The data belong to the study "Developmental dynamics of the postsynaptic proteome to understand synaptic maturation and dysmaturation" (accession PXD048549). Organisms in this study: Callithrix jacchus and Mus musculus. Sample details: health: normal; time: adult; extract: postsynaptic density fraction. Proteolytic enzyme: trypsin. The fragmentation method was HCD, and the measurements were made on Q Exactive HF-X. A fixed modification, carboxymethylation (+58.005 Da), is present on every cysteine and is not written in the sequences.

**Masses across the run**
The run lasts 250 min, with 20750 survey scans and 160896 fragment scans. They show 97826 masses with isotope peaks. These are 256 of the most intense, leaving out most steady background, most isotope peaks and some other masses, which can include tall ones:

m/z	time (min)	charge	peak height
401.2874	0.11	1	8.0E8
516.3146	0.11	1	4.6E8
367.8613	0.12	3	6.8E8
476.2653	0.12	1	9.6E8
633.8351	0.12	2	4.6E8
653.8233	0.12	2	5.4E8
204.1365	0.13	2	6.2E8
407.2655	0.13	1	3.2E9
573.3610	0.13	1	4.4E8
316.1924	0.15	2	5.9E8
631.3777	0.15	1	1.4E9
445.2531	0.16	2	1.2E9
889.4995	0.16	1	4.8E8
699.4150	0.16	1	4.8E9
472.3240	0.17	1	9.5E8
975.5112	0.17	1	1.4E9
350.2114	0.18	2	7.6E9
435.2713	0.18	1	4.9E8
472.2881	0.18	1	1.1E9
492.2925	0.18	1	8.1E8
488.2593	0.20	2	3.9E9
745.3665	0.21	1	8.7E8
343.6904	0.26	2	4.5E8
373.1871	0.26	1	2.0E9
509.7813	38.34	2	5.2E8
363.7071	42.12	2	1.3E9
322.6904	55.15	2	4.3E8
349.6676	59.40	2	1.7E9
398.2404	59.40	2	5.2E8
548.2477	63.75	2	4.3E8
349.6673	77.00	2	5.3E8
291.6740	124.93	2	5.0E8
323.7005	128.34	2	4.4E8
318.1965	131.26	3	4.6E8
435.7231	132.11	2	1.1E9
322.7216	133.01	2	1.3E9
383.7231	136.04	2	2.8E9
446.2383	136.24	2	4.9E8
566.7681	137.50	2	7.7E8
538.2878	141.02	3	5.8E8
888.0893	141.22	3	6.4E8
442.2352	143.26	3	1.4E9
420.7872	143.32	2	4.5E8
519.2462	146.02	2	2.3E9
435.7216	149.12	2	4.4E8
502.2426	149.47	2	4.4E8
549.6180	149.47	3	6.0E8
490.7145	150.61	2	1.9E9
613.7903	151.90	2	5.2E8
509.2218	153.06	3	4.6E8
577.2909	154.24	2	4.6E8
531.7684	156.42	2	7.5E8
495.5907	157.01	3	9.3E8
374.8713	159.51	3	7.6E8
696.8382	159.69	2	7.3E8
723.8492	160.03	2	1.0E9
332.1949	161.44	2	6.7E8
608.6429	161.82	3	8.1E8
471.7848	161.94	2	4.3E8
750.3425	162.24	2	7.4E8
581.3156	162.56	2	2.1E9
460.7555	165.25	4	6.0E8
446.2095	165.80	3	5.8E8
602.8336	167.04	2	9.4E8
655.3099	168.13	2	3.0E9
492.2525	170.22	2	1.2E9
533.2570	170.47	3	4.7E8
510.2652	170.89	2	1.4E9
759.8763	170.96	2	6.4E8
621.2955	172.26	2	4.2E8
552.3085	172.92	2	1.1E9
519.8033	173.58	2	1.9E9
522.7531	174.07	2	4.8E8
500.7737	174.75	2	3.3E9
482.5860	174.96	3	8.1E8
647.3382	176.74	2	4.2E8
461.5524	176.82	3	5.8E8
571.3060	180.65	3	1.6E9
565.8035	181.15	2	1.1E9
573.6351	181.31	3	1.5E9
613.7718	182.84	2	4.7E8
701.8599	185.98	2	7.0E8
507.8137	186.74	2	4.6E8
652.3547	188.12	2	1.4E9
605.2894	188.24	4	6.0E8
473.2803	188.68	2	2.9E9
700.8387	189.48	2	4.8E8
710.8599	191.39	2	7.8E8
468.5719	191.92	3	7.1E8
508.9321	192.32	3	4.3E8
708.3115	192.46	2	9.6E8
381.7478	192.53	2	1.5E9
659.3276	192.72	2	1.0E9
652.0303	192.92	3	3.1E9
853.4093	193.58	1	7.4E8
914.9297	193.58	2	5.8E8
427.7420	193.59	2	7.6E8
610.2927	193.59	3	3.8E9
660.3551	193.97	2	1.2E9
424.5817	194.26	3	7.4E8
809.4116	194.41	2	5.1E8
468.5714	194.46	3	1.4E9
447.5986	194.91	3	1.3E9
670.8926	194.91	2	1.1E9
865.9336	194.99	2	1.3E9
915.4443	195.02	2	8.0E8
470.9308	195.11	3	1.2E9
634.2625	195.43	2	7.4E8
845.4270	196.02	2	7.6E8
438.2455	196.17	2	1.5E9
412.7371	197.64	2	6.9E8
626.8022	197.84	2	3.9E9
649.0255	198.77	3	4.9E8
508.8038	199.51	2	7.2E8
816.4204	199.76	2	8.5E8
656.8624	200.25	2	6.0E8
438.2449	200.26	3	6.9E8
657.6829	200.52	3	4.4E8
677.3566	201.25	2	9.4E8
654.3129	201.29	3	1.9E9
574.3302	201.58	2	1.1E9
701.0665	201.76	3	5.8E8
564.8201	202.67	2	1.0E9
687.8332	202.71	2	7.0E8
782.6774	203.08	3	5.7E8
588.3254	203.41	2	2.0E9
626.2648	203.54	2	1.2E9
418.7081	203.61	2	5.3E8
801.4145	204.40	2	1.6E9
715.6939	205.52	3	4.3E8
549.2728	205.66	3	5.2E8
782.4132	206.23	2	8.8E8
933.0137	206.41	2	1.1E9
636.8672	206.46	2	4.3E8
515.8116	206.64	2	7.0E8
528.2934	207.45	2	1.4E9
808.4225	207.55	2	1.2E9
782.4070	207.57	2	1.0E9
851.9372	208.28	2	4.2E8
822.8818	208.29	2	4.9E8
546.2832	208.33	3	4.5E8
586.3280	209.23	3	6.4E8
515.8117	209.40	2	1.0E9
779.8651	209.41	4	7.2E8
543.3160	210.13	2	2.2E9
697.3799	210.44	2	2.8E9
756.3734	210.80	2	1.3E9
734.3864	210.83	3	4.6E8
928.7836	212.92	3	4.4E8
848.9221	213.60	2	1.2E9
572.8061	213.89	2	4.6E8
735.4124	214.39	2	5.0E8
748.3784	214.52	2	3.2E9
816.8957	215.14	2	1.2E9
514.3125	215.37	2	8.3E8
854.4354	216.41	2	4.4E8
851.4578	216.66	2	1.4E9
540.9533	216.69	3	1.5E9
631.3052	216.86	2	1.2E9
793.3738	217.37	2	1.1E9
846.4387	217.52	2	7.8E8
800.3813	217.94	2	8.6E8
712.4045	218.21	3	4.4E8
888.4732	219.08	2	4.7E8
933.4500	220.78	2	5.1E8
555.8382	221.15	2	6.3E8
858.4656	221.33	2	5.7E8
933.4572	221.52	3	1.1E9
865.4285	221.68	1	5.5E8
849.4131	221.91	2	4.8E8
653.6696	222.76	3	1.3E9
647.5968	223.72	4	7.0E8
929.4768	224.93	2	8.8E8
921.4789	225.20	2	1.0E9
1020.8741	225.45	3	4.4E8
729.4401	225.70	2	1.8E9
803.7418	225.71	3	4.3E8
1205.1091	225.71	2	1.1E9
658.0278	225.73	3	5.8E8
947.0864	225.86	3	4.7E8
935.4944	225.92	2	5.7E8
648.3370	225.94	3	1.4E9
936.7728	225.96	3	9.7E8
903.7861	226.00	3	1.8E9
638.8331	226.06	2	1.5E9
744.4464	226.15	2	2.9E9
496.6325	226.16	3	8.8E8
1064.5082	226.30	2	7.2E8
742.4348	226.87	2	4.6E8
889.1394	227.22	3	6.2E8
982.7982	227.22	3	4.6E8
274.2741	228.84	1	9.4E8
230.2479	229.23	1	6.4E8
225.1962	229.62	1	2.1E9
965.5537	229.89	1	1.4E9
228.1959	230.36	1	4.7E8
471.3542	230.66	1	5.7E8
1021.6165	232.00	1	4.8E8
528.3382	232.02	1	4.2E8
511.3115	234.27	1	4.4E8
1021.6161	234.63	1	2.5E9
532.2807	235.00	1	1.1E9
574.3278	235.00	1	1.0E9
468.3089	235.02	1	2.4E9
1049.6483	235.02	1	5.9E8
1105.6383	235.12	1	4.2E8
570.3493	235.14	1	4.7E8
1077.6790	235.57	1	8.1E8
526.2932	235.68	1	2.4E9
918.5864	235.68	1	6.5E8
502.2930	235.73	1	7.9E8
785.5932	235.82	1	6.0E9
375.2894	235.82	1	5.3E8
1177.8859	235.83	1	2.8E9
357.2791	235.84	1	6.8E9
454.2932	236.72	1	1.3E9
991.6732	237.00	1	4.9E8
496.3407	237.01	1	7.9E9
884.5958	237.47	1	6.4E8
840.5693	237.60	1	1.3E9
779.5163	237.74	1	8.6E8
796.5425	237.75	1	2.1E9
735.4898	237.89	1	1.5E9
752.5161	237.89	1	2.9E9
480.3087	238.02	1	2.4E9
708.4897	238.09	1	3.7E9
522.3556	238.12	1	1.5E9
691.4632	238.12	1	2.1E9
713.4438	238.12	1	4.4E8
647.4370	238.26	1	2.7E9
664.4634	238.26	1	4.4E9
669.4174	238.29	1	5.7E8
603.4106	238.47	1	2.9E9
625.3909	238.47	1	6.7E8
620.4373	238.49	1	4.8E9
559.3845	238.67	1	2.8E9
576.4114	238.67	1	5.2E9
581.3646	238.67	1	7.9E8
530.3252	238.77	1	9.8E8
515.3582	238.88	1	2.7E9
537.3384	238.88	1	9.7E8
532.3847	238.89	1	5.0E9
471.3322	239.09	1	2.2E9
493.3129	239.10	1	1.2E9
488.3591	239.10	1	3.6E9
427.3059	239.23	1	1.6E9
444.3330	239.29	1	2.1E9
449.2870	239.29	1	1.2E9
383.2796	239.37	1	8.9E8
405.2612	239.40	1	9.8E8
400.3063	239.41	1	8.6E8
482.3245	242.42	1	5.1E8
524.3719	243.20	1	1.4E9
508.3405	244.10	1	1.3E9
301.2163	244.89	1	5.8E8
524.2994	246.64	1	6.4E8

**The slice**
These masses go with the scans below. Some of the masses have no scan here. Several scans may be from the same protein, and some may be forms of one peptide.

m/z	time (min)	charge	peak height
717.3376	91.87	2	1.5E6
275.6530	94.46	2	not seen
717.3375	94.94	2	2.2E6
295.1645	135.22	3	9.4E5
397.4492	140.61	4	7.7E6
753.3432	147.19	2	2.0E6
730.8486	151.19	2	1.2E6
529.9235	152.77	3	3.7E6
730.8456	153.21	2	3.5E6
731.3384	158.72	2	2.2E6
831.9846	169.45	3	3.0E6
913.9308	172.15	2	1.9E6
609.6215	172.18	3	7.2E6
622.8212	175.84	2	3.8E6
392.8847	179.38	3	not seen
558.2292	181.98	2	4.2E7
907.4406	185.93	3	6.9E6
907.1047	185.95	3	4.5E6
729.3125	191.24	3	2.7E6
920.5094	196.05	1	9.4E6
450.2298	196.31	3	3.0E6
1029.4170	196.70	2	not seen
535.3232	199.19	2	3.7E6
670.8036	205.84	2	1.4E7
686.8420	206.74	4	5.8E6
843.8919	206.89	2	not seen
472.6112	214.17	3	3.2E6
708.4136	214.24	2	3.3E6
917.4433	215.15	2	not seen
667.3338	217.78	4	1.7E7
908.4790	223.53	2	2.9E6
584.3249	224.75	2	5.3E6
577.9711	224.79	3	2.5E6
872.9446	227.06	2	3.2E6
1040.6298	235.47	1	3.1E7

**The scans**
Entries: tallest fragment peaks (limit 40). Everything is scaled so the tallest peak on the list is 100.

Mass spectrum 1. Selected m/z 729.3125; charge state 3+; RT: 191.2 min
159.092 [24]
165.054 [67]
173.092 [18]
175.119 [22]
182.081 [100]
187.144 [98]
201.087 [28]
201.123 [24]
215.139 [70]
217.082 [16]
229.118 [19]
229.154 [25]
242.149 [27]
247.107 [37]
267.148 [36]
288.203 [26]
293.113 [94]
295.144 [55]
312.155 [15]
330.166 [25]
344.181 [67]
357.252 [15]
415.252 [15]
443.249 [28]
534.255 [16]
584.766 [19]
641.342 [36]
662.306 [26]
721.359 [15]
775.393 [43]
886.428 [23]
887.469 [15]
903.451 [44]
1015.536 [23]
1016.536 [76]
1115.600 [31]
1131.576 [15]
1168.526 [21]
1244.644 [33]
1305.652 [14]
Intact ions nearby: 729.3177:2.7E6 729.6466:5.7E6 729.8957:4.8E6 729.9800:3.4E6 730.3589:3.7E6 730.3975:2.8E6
Peak labels:
- 182.081: y1
- 293.113: y2-18
- 584.766: b10^2
- 641.342: b5
- 721.359: b6-17
- 1168.526: b10
Shortlist:
1. KIDHFPEDADYEQDTAEY - 60%
Protein: Voltage-dependent calcium channel gamma-3 subunit (Cacng3, Q9JJV5, Mus musculus), if the peptide is right

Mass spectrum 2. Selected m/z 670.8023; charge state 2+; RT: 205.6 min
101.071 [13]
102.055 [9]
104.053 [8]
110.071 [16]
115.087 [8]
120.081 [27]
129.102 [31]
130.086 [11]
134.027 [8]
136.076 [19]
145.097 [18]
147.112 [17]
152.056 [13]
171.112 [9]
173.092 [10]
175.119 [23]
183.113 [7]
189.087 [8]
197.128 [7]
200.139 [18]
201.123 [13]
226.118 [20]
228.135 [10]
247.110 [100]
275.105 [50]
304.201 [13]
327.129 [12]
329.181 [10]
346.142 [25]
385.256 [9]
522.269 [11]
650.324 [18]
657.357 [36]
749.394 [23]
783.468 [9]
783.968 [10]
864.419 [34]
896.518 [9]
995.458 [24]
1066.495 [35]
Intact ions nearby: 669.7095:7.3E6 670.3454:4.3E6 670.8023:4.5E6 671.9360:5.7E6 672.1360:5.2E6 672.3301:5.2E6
Peak labels:
- 101.071: imm Q
- 102.055: imm E
- 104.053: imm M
- 120.081: imm F
- 134.027: a1
- 175.119: y1
- 200.139: int VQ-28
- 228.135: int VQ
- 247.110: a2
- 275.105: b2
- 346.142: b3
- 522.269: y4
- 650.324: y5
- 749.394: y6
- 864.419: y7
- 995.458: y8
- 1066.495: y9
Shortlist:
1. CLAMDVQAFER - 99%
Protein: Protein kinase cAMP-dependent type II regulatory subunit beta (PRKAR2B, A0A8I3WS06)

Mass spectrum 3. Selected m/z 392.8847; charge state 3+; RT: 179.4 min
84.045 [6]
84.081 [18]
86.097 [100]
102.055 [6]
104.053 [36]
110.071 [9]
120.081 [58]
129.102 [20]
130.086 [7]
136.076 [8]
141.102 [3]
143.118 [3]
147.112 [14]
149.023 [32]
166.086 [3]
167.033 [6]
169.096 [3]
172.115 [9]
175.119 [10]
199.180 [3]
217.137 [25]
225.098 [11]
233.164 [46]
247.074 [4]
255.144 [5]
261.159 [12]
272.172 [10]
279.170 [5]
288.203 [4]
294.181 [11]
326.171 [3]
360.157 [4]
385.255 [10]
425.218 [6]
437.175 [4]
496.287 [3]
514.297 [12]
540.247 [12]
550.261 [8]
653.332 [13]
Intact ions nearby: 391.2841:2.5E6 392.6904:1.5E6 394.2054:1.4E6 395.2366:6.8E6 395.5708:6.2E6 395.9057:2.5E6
Peak labels:
- 84.045: imm E-18
- 86.097: imm L/I
- 102.055: imm E
- 110.071: imm H
- 175.119: y1
- 225.098: b2
- 255.144: y2-17
- 272.172: y2
- 326.171: int PDL
- 385.255: y3
- 437.175: b4
- 496.287: y4-18
- 514.297: y4
- 550.261: b5
Shortlist:
1. SHPDLLELPR - 99%
Protein: Inverted formin-2 (INF2, A0A8I3W7B0)

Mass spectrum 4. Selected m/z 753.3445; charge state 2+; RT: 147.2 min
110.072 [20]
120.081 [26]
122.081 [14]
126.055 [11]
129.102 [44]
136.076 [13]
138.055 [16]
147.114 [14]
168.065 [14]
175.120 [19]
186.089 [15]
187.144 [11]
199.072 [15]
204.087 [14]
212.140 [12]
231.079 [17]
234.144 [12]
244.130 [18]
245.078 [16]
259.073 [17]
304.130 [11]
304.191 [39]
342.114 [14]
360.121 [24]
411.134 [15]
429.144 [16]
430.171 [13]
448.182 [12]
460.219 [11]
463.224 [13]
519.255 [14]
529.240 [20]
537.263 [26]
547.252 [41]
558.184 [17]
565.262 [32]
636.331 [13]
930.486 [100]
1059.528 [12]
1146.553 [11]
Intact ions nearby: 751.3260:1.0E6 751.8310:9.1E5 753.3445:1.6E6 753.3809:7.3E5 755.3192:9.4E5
Peak labels:
- 129.102: y1-18
- 147.114: y1
- 231.079: a2
- 234.144: y2
- 259.073: b2
- 342.114: b3-18
- 360.121: b3
- 429.144: b4-18
- 558.184: b5-18
- 930.486: y10
- 1059.528: y11
- 1146.553: y12
Shortlist:
1. CPTSEPSLDAAAASK - 90%
Protein: Inverted formin-2 (INF2, A0A8I3W7B0)

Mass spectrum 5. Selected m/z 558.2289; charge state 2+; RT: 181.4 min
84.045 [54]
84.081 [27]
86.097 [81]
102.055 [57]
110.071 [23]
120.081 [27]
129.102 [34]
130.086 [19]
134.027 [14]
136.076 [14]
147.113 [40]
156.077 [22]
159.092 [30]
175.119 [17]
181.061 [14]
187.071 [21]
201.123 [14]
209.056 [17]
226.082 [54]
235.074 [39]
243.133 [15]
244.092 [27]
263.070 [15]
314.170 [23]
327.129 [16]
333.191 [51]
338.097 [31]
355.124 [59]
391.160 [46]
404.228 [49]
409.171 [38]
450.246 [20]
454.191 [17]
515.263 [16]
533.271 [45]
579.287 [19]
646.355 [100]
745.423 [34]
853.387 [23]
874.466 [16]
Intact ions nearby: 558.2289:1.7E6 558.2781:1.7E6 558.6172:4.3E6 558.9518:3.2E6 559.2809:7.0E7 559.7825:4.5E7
Peak labels:
- 84.045: imm E-18
- 86.097: imm L/I
- 102.055: imm E
- 120.081: imm F
- 175.119: y1
- 235.074: a2
- 263.070: b2
- 450.246: y4
- 579.287: y5
- 853.387: y7
Shortlist:
1. TCCLEGAFR - 99%
Protein: Voltage-dependent calcium channel gamma-3 subunit (Cacng3, Q9JJV5, Mus musculus)

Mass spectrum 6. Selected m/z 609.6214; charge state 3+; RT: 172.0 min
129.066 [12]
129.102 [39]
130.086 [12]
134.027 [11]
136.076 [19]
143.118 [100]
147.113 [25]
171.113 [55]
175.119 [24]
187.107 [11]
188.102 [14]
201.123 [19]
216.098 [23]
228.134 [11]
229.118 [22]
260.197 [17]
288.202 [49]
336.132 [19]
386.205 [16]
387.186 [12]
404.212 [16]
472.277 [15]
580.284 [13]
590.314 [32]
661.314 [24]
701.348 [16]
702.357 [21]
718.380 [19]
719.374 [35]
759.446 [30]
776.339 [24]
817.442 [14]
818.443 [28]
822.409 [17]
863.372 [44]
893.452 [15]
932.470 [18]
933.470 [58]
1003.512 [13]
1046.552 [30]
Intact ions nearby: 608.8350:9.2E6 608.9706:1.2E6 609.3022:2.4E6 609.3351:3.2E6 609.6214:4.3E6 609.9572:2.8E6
Peak labels:
- 175.119: y1
- 228.134: b2
- 288.202: y2
- 386.205: y3-17
- 580.284: b5
- 661.314: y5
- 776.339: y6
- 822.409: b7
- 863.372: y7
- 893.452: b8
Shortlist:
1. NLHQSIEAASDEEDLR - 99%
Protein: Protein kinase C and casein kinase substrate in neurons protein 3 (PACSIN3, U3EMB1)
Likely interfering peptide: GILDVQSVQEK/2 at m/z 608.33, with y1 147.113, b2 171.113, y3 404.212, y5 590.314, y7 817.442, y8 932.470

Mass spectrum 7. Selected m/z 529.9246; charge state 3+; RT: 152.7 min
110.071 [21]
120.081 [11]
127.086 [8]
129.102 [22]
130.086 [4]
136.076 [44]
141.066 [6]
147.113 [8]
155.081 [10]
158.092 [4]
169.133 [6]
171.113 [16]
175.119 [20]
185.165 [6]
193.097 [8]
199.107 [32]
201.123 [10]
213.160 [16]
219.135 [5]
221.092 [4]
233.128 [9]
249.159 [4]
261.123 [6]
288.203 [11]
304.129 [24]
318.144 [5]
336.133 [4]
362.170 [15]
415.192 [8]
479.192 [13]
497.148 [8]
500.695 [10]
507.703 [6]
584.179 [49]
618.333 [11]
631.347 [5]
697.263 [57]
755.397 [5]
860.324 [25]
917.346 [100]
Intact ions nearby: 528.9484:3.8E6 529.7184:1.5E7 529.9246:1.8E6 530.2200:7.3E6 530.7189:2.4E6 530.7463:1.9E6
Peak labels:
- 110.071: imm H
- 158.092: y1-17
- 175.119: y1
- 618.333: y5
- 755.397: y6
Shortlist:
1. KN[Deamidated]EEVMTHSGLWR - 65%
Protein: Voltage-dependent calcium channel gamma-3 subunit (Cacng3, Q9JJV5, Mus musculus) (or a close relative), if the peptide is right

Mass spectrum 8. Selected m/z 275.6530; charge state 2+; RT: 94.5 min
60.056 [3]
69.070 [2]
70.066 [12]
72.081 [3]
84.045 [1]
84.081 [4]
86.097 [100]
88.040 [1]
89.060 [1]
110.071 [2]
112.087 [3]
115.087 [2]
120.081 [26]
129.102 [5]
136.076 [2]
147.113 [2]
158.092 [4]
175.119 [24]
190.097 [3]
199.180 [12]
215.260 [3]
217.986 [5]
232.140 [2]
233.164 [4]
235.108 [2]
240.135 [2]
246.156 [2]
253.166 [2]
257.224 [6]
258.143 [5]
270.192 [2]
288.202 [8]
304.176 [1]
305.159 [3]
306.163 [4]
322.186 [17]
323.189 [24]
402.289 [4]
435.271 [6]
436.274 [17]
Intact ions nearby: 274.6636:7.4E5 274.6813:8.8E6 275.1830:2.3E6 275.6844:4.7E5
Peak labels: -
Shortlist: no peptide assigned

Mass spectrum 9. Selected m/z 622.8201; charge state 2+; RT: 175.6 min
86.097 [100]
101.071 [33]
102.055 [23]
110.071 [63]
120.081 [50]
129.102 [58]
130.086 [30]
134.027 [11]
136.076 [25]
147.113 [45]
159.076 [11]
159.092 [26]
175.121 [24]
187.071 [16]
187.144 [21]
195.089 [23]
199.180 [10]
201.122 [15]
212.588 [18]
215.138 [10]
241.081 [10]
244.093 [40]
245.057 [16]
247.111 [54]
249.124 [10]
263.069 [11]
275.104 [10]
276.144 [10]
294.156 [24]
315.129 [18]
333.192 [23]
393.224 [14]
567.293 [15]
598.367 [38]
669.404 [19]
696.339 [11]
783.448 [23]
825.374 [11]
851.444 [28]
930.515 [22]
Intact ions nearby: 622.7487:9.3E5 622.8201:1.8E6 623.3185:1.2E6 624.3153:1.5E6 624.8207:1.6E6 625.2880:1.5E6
Peak labels:
- 86.097: imm L/I
- 120.081: imm F
- 159.076: a2
- 175.121: y1
- 187.071: b2
- 244.093: b3
- 315.129: b4
- 598.367: y5
- 669.404: y6
- 783.448: y7
- 930.515: y8
Shortlist:
1. DAGAFNAPVINR - 99%
Protein: Protein kinase cAMP-dependent type II regulatory subunit beta (PRKAR2B, A0A8I3WS06)

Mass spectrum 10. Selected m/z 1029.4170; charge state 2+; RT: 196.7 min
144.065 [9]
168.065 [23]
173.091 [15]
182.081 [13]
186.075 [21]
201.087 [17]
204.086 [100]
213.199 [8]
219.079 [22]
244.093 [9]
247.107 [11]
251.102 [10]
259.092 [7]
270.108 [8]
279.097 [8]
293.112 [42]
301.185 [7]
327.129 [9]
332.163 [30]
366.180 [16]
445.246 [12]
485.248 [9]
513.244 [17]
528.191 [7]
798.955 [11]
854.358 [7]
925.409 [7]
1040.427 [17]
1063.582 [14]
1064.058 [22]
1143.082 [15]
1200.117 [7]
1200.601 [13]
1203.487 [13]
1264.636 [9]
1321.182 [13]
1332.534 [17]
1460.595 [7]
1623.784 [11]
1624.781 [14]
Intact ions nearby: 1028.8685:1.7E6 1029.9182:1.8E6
Peak labels:
- 182.081: y1
- 293.112: y2-18
- 366.180: b3
- 485.248: a4
- 513.244: b4
- 528.191: int PEDAD
- 854.358: b7
- 925.409: b8
- 1040.427: b9
- 1203.487: b10
- 1332.534: b11
- 1460.595: b12
Shortlist:
1. IDHFPEDADYEQDTAEY - 99%
Protein: Voltage-dependent calcium channel gamma-3 subunit (Cacng3, Q9JJV5, Mus musculus)

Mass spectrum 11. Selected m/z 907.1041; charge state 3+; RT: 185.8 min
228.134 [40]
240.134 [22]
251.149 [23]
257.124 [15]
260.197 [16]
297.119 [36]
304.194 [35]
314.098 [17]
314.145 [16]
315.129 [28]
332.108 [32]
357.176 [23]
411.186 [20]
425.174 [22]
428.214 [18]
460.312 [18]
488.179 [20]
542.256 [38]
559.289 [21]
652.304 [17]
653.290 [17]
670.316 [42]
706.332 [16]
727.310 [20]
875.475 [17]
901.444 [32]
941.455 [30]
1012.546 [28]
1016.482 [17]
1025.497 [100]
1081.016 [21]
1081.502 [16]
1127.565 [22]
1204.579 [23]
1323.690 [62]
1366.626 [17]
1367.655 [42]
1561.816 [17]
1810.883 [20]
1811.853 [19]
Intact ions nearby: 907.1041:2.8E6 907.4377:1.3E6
Peak labels:
- 228.134: b3
- 240.134: int PAA
- 257.124: int QQ
- 260.197: y2
- 297.119: int EGQ-18
- 314.145: int GQQ
- 315.129: int EGQ
- 357.176: b4
- 460.312: y4
- 488.179: int PTCQ
- 542.256: b6
- 652.304: b7-18
- 653.290: b7-17
- 670.316: b7
- 875.475: y8
- 941.455: y17^2
- 1012.546: y9
- 1025.497: y19^2
- 1081.016: y20-17^2
- 1127.565: y10
- 1323.690: y12
Shortlist:
1. AGVEGQQPAAPTCQPVDHAQSESLLK - 90%
Protein: Inverted formin-2 (INF2, A0A8I3W7B0)

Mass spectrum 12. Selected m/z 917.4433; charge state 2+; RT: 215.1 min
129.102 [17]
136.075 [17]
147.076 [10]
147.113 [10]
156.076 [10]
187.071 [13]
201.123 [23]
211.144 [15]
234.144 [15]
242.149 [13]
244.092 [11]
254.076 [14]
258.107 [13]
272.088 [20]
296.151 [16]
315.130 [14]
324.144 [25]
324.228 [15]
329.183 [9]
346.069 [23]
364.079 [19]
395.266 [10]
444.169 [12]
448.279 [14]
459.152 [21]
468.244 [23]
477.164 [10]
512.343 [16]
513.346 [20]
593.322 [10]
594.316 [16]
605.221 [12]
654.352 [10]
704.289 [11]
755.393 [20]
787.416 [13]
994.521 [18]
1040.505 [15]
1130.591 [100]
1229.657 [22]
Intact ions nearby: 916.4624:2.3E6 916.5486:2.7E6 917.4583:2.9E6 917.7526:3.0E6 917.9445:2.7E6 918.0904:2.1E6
Peak labels:
- 129.102: y1-18
- 147.113: y1
- 329.183: int SLQ
- 346.069: b3-18
- 364.079: b3
- 448.279: y4
- 459.152: b4-18
- 477.164: b4
- 605.221: b5
- 704.289: b6
- 1130.591: y10
- 1229.657: y11
Shortlist:
1. DCSLQVPEDELVSTLK - 90%
Protein: Ubiquitin-like protein 4A (UBL4A, B0KWT6)

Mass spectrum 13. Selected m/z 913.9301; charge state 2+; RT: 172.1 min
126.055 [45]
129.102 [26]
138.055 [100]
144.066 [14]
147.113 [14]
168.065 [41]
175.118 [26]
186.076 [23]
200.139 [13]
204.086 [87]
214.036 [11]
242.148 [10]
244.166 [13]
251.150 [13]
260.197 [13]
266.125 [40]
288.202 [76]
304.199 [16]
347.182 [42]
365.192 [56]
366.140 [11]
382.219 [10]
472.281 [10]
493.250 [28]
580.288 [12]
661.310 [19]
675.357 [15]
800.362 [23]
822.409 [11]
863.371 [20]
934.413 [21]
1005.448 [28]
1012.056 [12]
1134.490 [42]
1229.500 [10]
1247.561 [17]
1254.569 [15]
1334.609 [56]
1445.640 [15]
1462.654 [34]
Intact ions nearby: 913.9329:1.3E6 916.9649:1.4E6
Same neutral mass as scan 6, in a different charge state and at about the same time. The peaks in common include that scan's b5, b7, y1, y2, y5 and y7.
Peak labels:
- 175.118: y1
- 200.139: a2
- 251.150: int LH
- 266.125: int HQ
- 288.202: y2
- 347.182: b3-18
- 365.192: b3
- 493.250: b4
- 580.288: b5
- 661.310: y5
- 675.357: b6-18
- 800.362: y14^2
- 822.409: b7
- 863.371: y7
- 934.413: y8
- 1005.448: y9
- 1134.490: y10
- 1247.561: y11
- 1334.609: y12
- 1445.640: y13-17
- 1462.654: y13
Shortlist:
1. NLHQSIEAASDEEDLR - 99%
Protein: Protein kinase C and casein kinase substrate in neurons protein 3 (PACSIN3, U3EMB1)

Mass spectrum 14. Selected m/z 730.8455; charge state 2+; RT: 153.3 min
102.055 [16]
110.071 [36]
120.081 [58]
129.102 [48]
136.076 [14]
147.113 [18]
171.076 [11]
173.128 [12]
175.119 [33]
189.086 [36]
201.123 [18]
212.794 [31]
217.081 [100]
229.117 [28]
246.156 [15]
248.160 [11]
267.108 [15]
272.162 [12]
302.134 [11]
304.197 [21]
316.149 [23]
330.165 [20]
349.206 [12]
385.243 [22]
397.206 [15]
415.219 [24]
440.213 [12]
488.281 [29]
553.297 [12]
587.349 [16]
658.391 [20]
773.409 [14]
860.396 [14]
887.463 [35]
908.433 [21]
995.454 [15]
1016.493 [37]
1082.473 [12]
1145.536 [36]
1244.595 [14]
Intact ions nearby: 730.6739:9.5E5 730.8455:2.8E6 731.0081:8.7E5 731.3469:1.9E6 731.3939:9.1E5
Peak labels:
- 102.055: imm E
- 175.119: y1
- 189.086: a2
- 201.123: int EV-28
- 217.081: b2
- 229.117: int EV
- 246.156: y2
- 316.149: b3
- 488.281: y4
- 587.349: y5
- 658.391: y6
- 773.409: y7
- 887.463: y8
- 1016.493: y9
- 1145.536: y10
- 1244.595: y11
Shortlist:
1. SEVEENDAVEIAR - 99%
Protein: Protein kinase cAMP-dependent type II regulatory subunit beta (PRKAR2B, A0A8I3WS06)

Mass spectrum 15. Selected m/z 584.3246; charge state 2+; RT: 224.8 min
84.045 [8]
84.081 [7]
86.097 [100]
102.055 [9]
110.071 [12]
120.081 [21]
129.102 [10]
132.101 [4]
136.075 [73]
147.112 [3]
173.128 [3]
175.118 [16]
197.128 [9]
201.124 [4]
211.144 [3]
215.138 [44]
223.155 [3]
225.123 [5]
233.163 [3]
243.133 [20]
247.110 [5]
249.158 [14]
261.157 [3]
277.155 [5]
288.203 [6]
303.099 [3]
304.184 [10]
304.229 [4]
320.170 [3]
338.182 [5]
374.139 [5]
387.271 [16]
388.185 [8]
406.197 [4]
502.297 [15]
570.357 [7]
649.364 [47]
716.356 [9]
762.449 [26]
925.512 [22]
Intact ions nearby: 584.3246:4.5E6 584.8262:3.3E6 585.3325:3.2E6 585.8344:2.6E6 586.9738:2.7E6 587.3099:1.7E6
Peak labels:
- 84.045: imm E-18
- 86.097: imm L/I
- 102.055: a1
- 120.081: imm F
- 136.075: imm Y
- 175.118: y1
- 215.138: a2
- 225.123: b2-18
- 233.163: int LF-28
- 243.133: b2
- 249.158: int LY-28
- 261.157: int LF
- 277.155: int LY
- 288.203: y2
- 387.271: y3
- 388.185: b3-18
- 406.197: b3
- 502.297: y4
- 649.364: y5
- 762.449: y6
- 925.512: y7
Shortlist:
1. ELYLFDVLR - 99%
Protein: Asparagine synthetase [glutamine-hydrolyzing] (Asns, Q61024, Mus musculus)

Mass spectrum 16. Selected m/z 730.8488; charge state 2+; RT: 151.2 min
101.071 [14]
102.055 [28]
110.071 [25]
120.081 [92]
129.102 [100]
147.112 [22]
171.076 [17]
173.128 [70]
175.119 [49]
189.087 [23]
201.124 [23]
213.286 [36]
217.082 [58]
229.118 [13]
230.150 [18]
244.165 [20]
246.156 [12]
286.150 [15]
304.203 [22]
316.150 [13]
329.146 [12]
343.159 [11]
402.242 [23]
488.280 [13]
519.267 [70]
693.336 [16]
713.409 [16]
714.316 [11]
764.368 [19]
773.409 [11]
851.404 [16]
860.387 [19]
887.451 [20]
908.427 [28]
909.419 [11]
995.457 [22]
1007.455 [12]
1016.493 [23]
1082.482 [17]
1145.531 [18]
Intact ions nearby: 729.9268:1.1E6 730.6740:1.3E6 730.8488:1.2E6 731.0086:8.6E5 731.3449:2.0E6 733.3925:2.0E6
The same precursor as scan 14, but 2 min earlier. Recurring here: that scan's b3, y1, y2, y4, y7, y8, y9 and y10.
Peak labels:
- 102.055: imm E
- 175.119: y1
- 189.087: a2
- 217.082: b2
- 246.156: y2
- 316.150: b3
- 488.280: y4
- 773.409: y7
- 887.451: y8
- 1016.493: y9
- 1145.531: y10
Shortlist:
1. SEVEENDAVEIAR - 99%
Protein: Protein kinase cAMP-dependent type II regulatory subunit beta (PRKAR2B, A0A8I3WS06)

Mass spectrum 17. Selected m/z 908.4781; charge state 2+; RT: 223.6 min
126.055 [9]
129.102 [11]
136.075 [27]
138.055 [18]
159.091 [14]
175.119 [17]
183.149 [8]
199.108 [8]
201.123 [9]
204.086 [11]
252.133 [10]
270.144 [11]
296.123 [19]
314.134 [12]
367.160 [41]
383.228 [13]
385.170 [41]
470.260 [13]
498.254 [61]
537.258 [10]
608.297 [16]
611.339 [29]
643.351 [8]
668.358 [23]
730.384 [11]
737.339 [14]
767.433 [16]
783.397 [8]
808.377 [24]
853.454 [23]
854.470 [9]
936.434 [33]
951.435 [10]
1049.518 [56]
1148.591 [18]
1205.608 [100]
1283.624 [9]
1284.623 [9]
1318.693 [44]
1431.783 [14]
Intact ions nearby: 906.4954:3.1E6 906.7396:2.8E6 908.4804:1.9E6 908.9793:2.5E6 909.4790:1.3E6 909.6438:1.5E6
Peak labels:
- 175.119: y1
- 199.108: int PT
- 252.133: int PTA-18
- 270.144: int PTA
- 296.123: b3-18
- 314.134: b3
- 367.160: b4-18
- 383.228: int PTAL
- 385.170: b4
- 470.260: a5
- 498.254: b5
- 537.258: y5
- 608.297: y6
- 611.339: b6
- 668.358: b7
- 737.339: y7
- 767.433: b8
- 808.377: y8
- 936.434: y9
- 1049.518: y10
- 1148.591: y11
- 1205.608: y12
- 1318.693: y13
- 1431.783: y14
Shortlist:
1. DPTALLGVLQAEASSTSR - 99%
Protein: Inverted formin-2 (INF2, A0A8I3W7B0)

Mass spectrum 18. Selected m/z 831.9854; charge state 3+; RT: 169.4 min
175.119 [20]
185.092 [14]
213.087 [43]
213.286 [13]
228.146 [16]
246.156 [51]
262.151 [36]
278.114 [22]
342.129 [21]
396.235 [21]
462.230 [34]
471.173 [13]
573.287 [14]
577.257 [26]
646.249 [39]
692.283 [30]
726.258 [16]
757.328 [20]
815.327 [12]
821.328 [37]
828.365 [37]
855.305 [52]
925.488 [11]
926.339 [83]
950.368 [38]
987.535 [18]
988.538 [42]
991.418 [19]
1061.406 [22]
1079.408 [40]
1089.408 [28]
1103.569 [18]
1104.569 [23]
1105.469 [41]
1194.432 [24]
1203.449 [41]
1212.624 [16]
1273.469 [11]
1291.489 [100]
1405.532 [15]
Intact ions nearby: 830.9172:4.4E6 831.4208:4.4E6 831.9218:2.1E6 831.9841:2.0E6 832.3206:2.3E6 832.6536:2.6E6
Peak labels:
- 175.119: y1
- 185.092: int PD-28
- 213.087: int PD
- 228.146: b2
- 262.151: y2
- 278.114: int YN
- 342.129: int PDE
- 396.235: b4-98
- 462.230: y4
- 471.173: int PDEE
- 577.257: y5
- 646.249: y11^2
- 692.283: y6
- 726.258: b6
- 757.328: b7-98
- 821.328: y7
- 828.365: b8-98
- 855.305: b7
- 926.339: b8
- 950.368: y8
- 1061.406: y9-18
- 1079.408: y9
- 1089.408: b9
- 1105.469: b10-98
- 1194.432: y10
- 1203.449: b10
- 1273.469: y11-18
- 1291.489: y11
- 1405.532: y12
Shortlist:
1. RAS[Phospho]VCAEAYNPDEEEDDAESR - 95%
Protein: Protein kinase cAMP-dependent type II regulatory subunit beta (PRKAR2B, A0A8I3WS06)

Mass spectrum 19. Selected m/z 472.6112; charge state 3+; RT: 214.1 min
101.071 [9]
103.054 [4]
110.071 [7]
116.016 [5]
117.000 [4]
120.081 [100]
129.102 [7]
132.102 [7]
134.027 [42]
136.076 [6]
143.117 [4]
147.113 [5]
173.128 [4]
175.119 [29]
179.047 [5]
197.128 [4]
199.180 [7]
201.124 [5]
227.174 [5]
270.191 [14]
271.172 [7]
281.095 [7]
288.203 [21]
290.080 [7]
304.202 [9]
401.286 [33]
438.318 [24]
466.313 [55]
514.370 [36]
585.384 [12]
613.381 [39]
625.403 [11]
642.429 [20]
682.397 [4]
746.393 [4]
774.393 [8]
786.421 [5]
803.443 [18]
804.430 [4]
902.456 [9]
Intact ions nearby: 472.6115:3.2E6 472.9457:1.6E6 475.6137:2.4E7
Peak labels:
- 101.071: imm Q
- 120.081: imm F
- 175.119: y1
- 197.128: int PV
- 199.180: int LI-28
- 227.174: int LI
- 270.191: b2
- 288.203: y2
- 290.080: int CQ
- 401.286: y3
- 438.318: a4
- 466.313: b4
- 514.370: y4
- 585.384: a5
- 613.381: b5
- 625.403: y5-17
- 642.429: y5
- 774.393: b6
- 786.421: y6-17
- 803.443: y6
- 902.456: b7
Shortlist:
1. RLPVFCQLILR - 99%
Protein: Inverted formin-2 (INF2, A0A8I3W7B0)

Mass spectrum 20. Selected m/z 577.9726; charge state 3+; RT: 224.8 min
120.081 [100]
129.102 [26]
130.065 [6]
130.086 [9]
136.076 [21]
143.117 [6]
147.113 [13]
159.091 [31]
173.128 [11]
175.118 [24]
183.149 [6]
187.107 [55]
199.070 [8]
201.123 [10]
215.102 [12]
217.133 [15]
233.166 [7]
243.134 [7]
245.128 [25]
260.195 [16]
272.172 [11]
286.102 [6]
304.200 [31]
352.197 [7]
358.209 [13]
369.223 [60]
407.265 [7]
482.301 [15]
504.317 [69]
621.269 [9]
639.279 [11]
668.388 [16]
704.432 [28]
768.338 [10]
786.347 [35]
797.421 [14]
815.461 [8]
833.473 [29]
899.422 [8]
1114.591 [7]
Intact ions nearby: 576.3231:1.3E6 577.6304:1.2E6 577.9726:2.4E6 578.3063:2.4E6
Peak labels:
- 120.081: imm F
- 129.102: y1-18
- 130.086: y1-17
- 136.076: imm Y
- 147.113: y1
- 173.128: int SL-28
- 201.123: int SL
- 217.133: int PF-28
- 243.134: int IE
- 245.128: int PF
- 260.195: y2
- 358.209: int LPF
- 407.265: y3
- 504.317: y4
- 621.269: b5-18
- 639.279: b5
- 704.432: y6
- 768.338: b6-18
- 786.347: b6
- 815.461: y7-18
- 833.473: y7
- 899.422: b7
Shortlist:
1. KMYESFIESLPFLK - 99%
Protein: Protein kinase cAMP-dependent type II regulatory subunit beta (PRKAR2B, A0A8I3WS06)

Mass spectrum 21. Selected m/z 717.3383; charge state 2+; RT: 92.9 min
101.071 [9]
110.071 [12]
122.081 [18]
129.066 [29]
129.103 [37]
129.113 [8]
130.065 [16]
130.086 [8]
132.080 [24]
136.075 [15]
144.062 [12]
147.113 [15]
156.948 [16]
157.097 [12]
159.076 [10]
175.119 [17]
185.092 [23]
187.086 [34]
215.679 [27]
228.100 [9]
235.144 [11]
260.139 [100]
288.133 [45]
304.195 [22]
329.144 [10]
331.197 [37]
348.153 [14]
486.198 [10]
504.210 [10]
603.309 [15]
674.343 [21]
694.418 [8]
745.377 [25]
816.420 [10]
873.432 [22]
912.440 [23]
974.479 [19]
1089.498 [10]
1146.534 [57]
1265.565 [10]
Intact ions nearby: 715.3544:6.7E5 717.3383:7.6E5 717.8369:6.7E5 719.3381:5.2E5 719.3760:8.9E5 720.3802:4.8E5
Peak labels:
- 101.071: int GA-28
- 129.066: int GA
- 129.103: y1-18
- 130.086: y1-17
- 147.113: y1
- 157.097: int PS-28
- 159.076: int TG
- 185.092: int PS
- 260.139: a2
- 288.133: b2
- 331.197: y3
- 603.309: y7
- 674.343: y8
- 745.377: y9
- 816.420: y10
- 873.432: y11
- 974.479: y12
- 1089.498: y13
- 1146.534: y14
Shortlist:
1. TWGDTGAAAGGGTPSK - 99%
Protein: Protein kinase cAMP-dependent type II regulatory subunit beta (PRKAR2B, A0A8I3WS06)

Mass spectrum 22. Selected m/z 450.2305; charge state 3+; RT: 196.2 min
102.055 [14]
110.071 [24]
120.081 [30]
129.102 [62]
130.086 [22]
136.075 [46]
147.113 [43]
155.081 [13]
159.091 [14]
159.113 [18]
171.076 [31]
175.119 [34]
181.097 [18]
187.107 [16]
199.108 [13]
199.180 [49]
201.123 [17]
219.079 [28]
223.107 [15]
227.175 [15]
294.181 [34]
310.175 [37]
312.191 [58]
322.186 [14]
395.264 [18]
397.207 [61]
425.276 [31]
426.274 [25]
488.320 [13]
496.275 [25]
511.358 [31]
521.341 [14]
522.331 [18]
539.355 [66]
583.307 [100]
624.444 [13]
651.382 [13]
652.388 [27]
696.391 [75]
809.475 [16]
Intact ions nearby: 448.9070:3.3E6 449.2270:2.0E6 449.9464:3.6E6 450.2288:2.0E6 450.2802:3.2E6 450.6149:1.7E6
Peak labels:
- 102.055: imm E
- 175.119: y1
- 199.180: a2
- 227.175: b2
Shortlist:
1. LLGPCMEIMKR - 60%
Protein: Protein kinase cAMP-dependent type II regulatory subunit beta (PRKAR2B, A0A8I3WS06), if the peptide is right
Likely interfering peptide: KVPTIILSVSYK/3 at m/z 449.95, with y1 147.113, y2 310.175, y3 397.207, b4 426.274, y4 496.275, b5 539.355, y5 583.307, y6 696.391, y7 809.475

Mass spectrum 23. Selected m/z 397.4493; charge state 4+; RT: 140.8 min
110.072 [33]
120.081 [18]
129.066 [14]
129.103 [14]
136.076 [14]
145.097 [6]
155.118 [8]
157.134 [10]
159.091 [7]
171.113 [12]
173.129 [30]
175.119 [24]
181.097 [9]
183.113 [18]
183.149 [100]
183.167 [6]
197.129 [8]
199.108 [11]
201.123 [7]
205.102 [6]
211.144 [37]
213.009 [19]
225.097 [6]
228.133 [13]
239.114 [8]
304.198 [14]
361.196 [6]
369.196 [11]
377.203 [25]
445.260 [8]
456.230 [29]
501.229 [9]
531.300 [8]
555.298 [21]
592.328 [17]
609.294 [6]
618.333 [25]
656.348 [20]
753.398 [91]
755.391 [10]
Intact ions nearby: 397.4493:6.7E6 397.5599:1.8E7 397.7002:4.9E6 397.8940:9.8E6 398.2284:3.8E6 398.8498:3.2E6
Peak labels:
- 110.072: imm H
- 159.091: imm W
- 175.119: y1
- 361.196: y2
- 369.196: y6-18^2
- 501.229: b4
- 531.300: y4
- 618.333: y5
- 755.391: y6
Shortlist:
1. KNEEVMTHSGLWR - 99%
Protein: Voltage-dependent calcium channel gamma-3 subunit (Cacng3, Q9JJV5, Mus musculus) (or a close relative)
Likely interfering peptide: GAVPLPTVSGHR/3 at m/z 397.56, with b2 129.066, b3 228.133, y4 456.230, y5 555.298, y6 656.348, y7 753.398

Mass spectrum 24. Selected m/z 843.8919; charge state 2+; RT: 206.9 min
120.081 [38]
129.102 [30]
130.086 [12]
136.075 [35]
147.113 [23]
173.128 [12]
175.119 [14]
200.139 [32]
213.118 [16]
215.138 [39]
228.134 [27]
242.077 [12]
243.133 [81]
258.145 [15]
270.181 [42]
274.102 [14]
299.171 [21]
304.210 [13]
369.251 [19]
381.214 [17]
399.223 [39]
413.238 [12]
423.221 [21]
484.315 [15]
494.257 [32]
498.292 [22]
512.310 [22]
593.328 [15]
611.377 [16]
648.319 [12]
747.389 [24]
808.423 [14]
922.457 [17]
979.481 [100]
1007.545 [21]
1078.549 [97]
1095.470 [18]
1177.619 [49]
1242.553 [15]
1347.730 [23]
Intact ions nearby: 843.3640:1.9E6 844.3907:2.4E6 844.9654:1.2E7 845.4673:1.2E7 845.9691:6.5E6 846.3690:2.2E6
Peak labels:
- 120.081: imm F
- 129.102: y1-18
- 130.086: y1-17
- 147.113: y1
- 242.077: b3-18
- 648.319: y6
- 747.389: y7
- 1007.545: y9
Shortlist:
1. GDSADSFFIVESGEVK - 85%
Protein: Protein kinase cAMP-dependent type II regulatory subunit beta (PRKAR2B, A0A8I3WS06)

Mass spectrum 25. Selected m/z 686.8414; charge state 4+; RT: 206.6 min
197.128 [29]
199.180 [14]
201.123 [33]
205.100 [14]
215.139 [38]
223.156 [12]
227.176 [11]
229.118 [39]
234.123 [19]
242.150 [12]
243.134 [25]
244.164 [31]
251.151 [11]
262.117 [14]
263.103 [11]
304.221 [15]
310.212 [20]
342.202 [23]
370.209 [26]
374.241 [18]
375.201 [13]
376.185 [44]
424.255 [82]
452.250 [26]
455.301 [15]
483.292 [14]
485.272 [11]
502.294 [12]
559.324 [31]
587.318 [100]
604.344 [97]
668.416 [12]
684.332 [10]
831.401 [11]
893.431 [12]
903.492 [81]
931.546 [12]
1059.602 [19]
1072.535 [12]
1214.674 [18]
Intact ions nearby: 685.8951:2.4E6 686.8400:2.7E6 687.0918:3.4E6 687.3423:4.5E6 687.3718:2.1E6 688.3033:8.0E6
Peak labels:
- 197.128: b2-18
- 215.139: b2
- 244.164: y2
- 684.332: y6
- 831.401: y7
- 1072.535: y9
Shortlist:
1. LTMGTLLNSDRDHAFLQFHN[Deamidated]STPK - 30%
2. ITMGTLLNSDRDHAFLQFHN[Deamidated]STPK - 30%
These differ only by I and L, which have the same mass.
Protein: Voltage-dependent calcium channel gamma-3 subunit (Cacng3, Q9JJV5, Mus musculus), if the peptide is right

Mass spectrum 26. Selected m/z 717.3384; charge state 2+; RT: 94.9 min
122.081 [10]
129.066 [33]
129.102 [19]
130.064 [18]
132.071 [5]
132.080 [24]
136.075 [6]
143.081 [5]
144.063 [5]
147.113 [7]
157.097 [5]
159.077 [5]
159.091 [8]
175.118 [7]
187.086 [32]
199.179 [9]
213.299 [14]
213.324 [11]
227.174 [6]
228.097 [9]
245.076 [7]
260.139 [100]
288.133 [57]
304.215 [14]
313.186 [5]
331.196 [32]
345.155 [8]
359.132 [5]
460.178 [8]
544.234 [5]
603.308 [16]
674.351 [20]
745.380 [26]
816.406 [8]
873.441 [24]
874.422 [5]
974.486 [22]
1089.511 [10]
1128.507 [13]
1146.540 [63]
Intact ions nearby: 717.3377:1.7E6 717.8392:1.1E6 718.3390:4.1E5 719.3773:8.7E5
The same precursor as scan 21, but 2 min later. Shared peaks include scan 21's y7, y8, y9, y10, y11, y12, y13 and y14.
Peak labels:
- 129.066: int GA
- 129.102: y1-18
- 143.081: int AA
- 147.113: y1
- 159.077: int TG
- 159.091: imm W
- 260.139: a2
- 288.133: b2
- 313.186: y3-18
- 331.196: y3
- 345.155: b3
- 359.132: int WGD
- 460.178: b4
- 603.308: y7
- 674.351: y8
- 745.380: y9
- 816.406: y10
- 873.441: y11
- 974.486: y12
- 1089.511: y13
- 1146.540: y14
Shortlist:
1. TWGDTGAAAGGGTPSK - 99%
Protein: Protein kinase cAMP-dependent type II regulatory subunit beta (PRKAR2B, A0A8I3WS06)

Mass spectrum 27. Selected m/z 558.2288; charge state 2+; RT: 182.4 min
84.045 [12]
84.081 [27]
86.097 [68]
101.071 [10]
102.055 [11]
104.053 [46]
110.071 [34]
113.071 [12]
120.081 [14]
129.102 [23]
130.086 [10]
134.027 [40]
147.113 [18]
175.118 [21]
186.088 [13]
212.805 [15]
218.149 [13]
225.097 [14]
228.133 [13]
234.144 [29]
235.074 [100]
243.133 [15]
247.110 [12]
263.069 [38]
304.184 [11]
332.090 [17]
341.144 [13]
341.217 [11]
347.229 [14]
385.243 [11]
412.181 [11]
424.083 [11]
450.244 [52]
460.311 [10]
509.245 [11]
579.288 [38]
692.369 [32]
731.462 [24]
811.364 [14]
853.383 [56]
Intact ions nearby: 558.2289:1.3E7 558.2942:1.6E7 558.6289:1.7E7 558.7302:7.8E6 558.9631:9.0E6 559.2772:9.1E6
The same precursor as scan 5. Shared peaks include scan 5's b2, y1, y4, y5 and y7.
Peak labels:
- 84.045: imm E-18
- 86.097: imm L/I
- 102.055: imm E
- 120.081: imm F
- 175.118: y1
- 235.074: a2
- 243.133: int LE
- 263.069: b2
- 424.083: b3
- 450.244: y4
- 579.288: y5
- 692.369: y6
- 853.383: y7
Shortlist:
1. TCCLEGAFR - 99%
Protein: Voltage-dependent calcium channel gamma-3 subunit (Cacng3, Q9JJV5, Mus musculus)

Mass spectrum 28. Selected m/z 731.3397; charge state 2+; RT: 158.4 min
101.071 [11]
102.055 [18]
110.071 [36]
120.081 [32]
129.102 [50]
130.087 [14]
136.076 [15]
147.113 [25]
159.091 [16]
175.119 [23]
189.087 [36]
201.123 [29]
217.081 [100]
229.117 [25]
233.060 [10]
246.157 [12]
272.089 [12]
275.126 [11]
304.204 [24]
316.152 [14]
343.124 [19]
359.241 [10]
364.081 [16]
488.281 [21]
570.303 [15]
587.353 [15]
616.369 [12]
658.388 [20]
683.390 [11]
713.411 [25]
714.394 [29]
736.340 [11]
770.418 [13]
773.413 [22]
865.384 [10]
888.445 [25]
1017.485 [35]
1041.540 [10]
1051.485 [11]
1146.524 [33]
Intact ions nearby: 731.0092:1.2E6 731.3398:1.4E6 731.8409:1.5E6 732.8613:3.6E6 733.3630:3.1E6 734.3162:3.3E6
Relative to scan 16, this peptide measures about 0.98 Da heavier. Recurring here: that scan's b2, b3, y1, y2, y4 and y7. Shifted by that mass: that scan's y8 to 888.445, y9 to 1017.485, y10 to 1146.524.
Peak labels:
- 102.055: imm E
- 175.119: y1
- 189.087: a2
- 201.123: int EV-28
- 217.081: b2
- 229.117: int EV
- 246.157: y2
- 316.152: b3
- 359.241: y3
- 488.281: y4
- 587.353: y5
- 658.388: y6
- 773.413: y7
- 888.445: y8
- 1017.485: y9
- 1146.524: y10
Shortlist:
1. SEVEEN[Deamidated]DAVEIAR - 99%
Protein: Protein kinase cAMP-dependent type II regulatory subunit beta (PRKAR2B, A0A8I3WS06)

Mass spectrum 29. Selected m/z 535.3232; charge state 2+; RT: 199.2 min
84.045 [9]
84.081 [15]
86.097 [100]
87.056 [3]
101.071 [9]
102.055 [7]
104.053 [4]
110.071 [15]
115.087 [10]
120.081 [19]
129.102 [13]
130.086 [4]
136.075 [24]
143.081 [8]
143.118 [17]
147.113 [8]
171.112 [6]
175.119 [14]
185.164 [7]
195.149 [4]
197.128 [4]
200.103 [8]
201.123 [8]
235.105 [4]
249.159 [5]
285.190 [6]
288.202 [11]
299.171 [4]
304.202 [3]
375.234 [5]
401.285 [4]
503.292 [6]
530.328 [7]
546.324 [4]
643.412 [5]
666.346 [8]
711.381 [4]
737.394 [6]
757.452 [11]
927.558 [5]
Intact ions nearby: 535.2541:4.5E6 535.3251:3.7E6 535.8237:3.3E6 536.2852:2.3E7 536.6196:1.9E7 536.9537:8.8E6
Peak labels:
- 84.045: imm E-18
- 86.097: imm L/I
- 87.056: imm N
- 102.055: imm E
- 115.087: a2
- 143.081: b2
- 143.118: int GI-28
- 171.112: int GI
- 175.119: y1
- 200.103: b3
- 288.202: y2
- 401.285: y3
- 530.328: y4
- 643.412: y5
- 757.452: y6
- 927.558: y8
Shortlist:
1. AAGINLEIIR - 99%
Protein: Inverted formin-2 (INF2, A0A8I3W7B0)

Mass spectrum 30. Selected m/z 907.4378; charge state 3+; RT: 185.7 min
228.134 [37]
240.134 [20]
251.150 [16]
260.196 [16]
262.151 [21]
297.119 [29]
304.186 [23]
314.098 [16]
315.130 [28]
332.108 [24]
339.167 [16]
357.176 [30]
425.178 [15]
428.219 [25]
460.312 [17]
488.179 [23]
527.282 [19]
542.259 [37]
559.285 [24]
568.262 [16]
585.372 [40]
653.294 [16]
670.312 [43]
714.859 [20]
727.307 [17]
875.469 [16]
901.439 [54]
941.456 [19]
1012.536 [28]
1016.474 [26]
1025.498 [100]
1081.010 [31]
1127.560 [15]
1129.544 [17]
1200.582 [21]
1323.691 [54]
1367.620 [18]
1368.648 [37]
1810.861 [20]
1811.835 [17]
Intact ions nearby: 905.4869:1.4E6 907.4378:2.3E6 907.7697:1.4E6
Peak labels:
- 228.134: b3
- 240.134: int PAA
- 260.196: y2
- 297.119: int EGQ-18
- 315.130: int EGQ
- 339.167: b4-18
- 357.176: b4
- 460.312: y4
- 488.179: int PTCQ
- 542.259: b6
- 653.294: b7-17
- 670.312: b7
- 875.469: y8
- 901.439: prec-17^3
- 941.456: y17^2
- 1012.536: y9
- 1025.498: y19^2
- 1081.010: y20-17^2
- 1127.560: y10
- 1323.691: y12
- 1810.861: y16
Shortlist:
1. AGVEGQQPAAPTCQPVDHAQSESLLK as its M+1 isotope - 90%
Protein: Inverted formin-2 (INF2, A0A8I3W7B0)

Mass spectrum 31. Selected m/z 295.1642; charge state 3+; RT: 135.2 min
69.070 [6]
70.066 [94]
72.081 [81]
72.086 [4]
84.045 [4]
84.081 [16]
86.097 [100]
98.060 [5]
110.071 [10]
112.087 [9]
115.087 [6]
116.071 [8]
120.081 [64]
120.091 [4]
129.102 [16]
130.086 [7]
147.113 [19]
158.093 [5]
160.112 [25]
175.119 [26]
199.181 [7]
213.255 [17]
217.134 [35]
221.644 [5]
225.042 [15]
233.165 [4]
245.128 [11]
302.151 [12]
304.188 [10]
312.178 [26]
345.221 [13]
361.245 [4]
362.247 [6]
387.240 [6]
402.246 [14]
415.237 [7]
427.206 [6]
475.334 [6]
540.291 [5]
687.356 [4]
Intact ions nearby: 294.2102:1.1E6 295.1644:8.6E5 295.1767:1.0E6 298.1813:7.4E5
Peak labels:
- 70.066: imm P
- 72.081: imm V
- 86.097: imm L/I
- 110.071: imm H
- 112.087: imm R-17
- 120.081: imm F
- 158.093: y1-17
- 175.119: y1
- 217.134: int PF-28
- 245.128: int PF
- 312.178: y2
- 427.206: y3
- 540.291: y4
- 687.356: y5
Shortlist:
1. VPFLDHR - 98%
Protein: Asparagine synthetase [glutamine-hydrolyzing] (Asns, Q61024, Mus musculus)

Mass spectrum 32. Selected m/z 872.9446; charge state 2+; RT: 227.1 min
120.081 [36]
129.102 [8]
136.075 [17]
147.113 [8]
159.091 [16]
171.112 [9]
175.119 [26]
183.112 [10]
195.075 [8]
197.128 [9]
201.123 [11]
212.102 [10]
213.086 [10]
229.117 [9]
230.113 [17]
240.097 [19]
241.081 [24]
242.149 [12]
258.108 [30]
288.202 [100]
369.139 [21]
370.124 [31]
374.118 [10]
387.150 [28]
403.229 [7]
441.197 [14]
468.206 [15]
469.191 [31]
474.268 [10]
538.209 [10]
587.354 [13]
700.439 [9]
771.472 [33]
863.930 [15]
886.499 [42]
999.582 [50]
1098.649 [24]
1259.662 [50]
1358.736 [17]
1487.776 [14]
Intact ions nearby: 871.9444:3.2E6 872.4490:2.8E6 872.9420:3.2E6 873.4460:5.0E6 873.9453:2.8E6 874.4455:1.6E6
Peak labels:
- 175.119: y1
- 201.123: int EV-28
- 229.117: int EV
- 230.113: a2
- 240.097: b2-18
- 241.081: b2-17
- 258.108: b2
- 288.202: y2
- 369.139: b3-18
- 370.124: b3-17
- 387.150: b3
- 403.229: y3
- 468.206: b4-18
- 469.191: b4-17
- 474.268: y4
- 587.354: y5
- 700.439: y6
- 771.472: y7
- 863.930: prec-18^2
- 886.499: y8
- 999.582: y9
- 1098.649: y10
- 1259.662: y11
- 1358.736: y12
- 1487.776: y13
Shortlist:
1. QEEVCVIDALLADIR - 99%
Protein: Inverted formin-2 (INF2, A0A8I3W7B0)

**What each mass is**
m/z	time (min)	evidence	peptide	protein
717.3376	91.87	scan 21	TWGDTGAAAGGGTPSK	PRKAR2B
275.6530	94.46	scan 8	not assigned	-
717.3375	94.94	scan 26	TWGDTGAAAGGGTPSK	PRKAR2B
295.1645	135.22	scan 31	VPFLDHR	Asns
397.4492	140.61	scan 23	KNEEVMTHSGLWR	Cacng3 (or a close relative)
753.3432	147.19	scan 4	CPTSEPSLDAAAASK	INF2
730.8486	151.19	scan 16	SEVEENDAVEIAR	PRKAR2B
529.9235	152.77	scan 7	KN[Deamidated]EEVMTHSGLWR (uncertain)	Cacng3 (or a close relative), if the peptide is right
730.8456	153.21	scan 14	SEVEENDAVEIAR	PRKAR2B
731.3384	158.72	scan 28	SEVEEN[Deamidated]DAVEIAR	PRKAR2B
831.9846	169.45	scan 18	RAS[Phospho]VCAEAYNPDEEEDDAESR	PRKAR2B
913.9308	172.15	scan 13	NLHQSIEAASDEEDLR	PACSIN3
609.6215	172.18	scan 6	NLHQSIEAASDEEDLR	PACSIN3
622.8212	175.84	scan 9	DAGAFNAPVINR	PRKAR2B
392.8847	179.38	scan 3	SHPDLLELPR	INF2
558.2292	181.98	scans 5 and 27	TCCLEGAFR	Cacng3
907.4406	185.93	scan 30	AGVEGQQPAAPTCQPVDHAQSESLLK as its M+1 isotope	INF2
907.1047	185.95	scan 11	AGVEGQQPAAPTCQPVDHAQSESLLK	INF2
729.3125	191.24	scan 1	KIDHFPEDADYEQDTAEY (uncertain)	Cacng3, if the peptide is right
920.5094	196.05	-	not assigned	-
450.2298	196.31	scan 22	LLGPCMEIMKR (uncertain)	PRKAR2B, if the peptide is right
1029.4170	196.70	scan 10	IDHFPEDADYEQDTAEY	Cacng3
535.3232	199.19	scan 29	AAGINLEIIR	INF2
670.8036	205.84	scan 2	CLAMDVQAFER	PRKAR2B
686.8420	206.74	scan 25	LTMGTLLNSDRDHAFLQFHN[Deamidated]STPK (only a guess)	Cacng3, if the peptide is right
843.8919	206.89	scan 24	GDSADSFFIVESGEVK	PRKAR2B
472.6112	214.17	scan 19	RLPVFCQLILR	INF2
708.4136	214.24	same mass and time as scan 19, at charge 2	RLPVFCQLILR	INF2
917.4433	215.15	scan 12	DCSLQVPEDELVSTLK	UBL4A
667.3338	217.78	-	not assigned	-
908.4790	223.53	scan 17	DPTALLGVLQAEASSTSR	INF2
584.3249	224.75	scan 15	ELYLFDVLR	Asns
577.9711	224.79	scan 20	KMYESFIESLPFLK	PRKAR2B
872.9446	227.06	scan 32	QEEVCVIDALLADIR	INF2
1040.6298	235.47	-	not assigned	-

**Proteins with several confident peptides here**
- Scans 2, 9, 14, 16, 18, 20, 21, 24, 26 and 28: 7 peptides of Protein kinase cAMP-dependent type II regulatory subunit beta (PRKAR2B, A0A8I3WS06). These scans cover residues 57-72, 97-108, 112-132, 265-278, 327-342, 351-363 and 393-403 of its 438 residues. Scan 22 may belong here too.
- Scans 3, 4, 11, 17, 19, 29, 30 and 32: 7 peptides of Inverted formin-2 (INF2, A0A8I3W7B0). These scans cover residues 566-591, 937-947, 995-1004, 1012-1021, 1151-1165, 1215-1229 and 1319-1336 of its 1454 residues.
- Scans 5, 10, 23 and 27: 3 peptides of Voltage-dependent calcium channel gamma-3 subunit (Cacng3, Q9JJV5, Mus musculus). These scans cover residues 53-74 and 80-96 of its 315 residues. 1 of the peptides could also come from a close relative. Scans 1, 7 and 25 may belong here too.
- Scans 15 and 31: 2 peptides of Asparagine synthetase [glutamine-hydrolyzing] (Asns, Q61024, Mus musculus). These scans cover residues 396-404 and 418-424 of its 561 residues.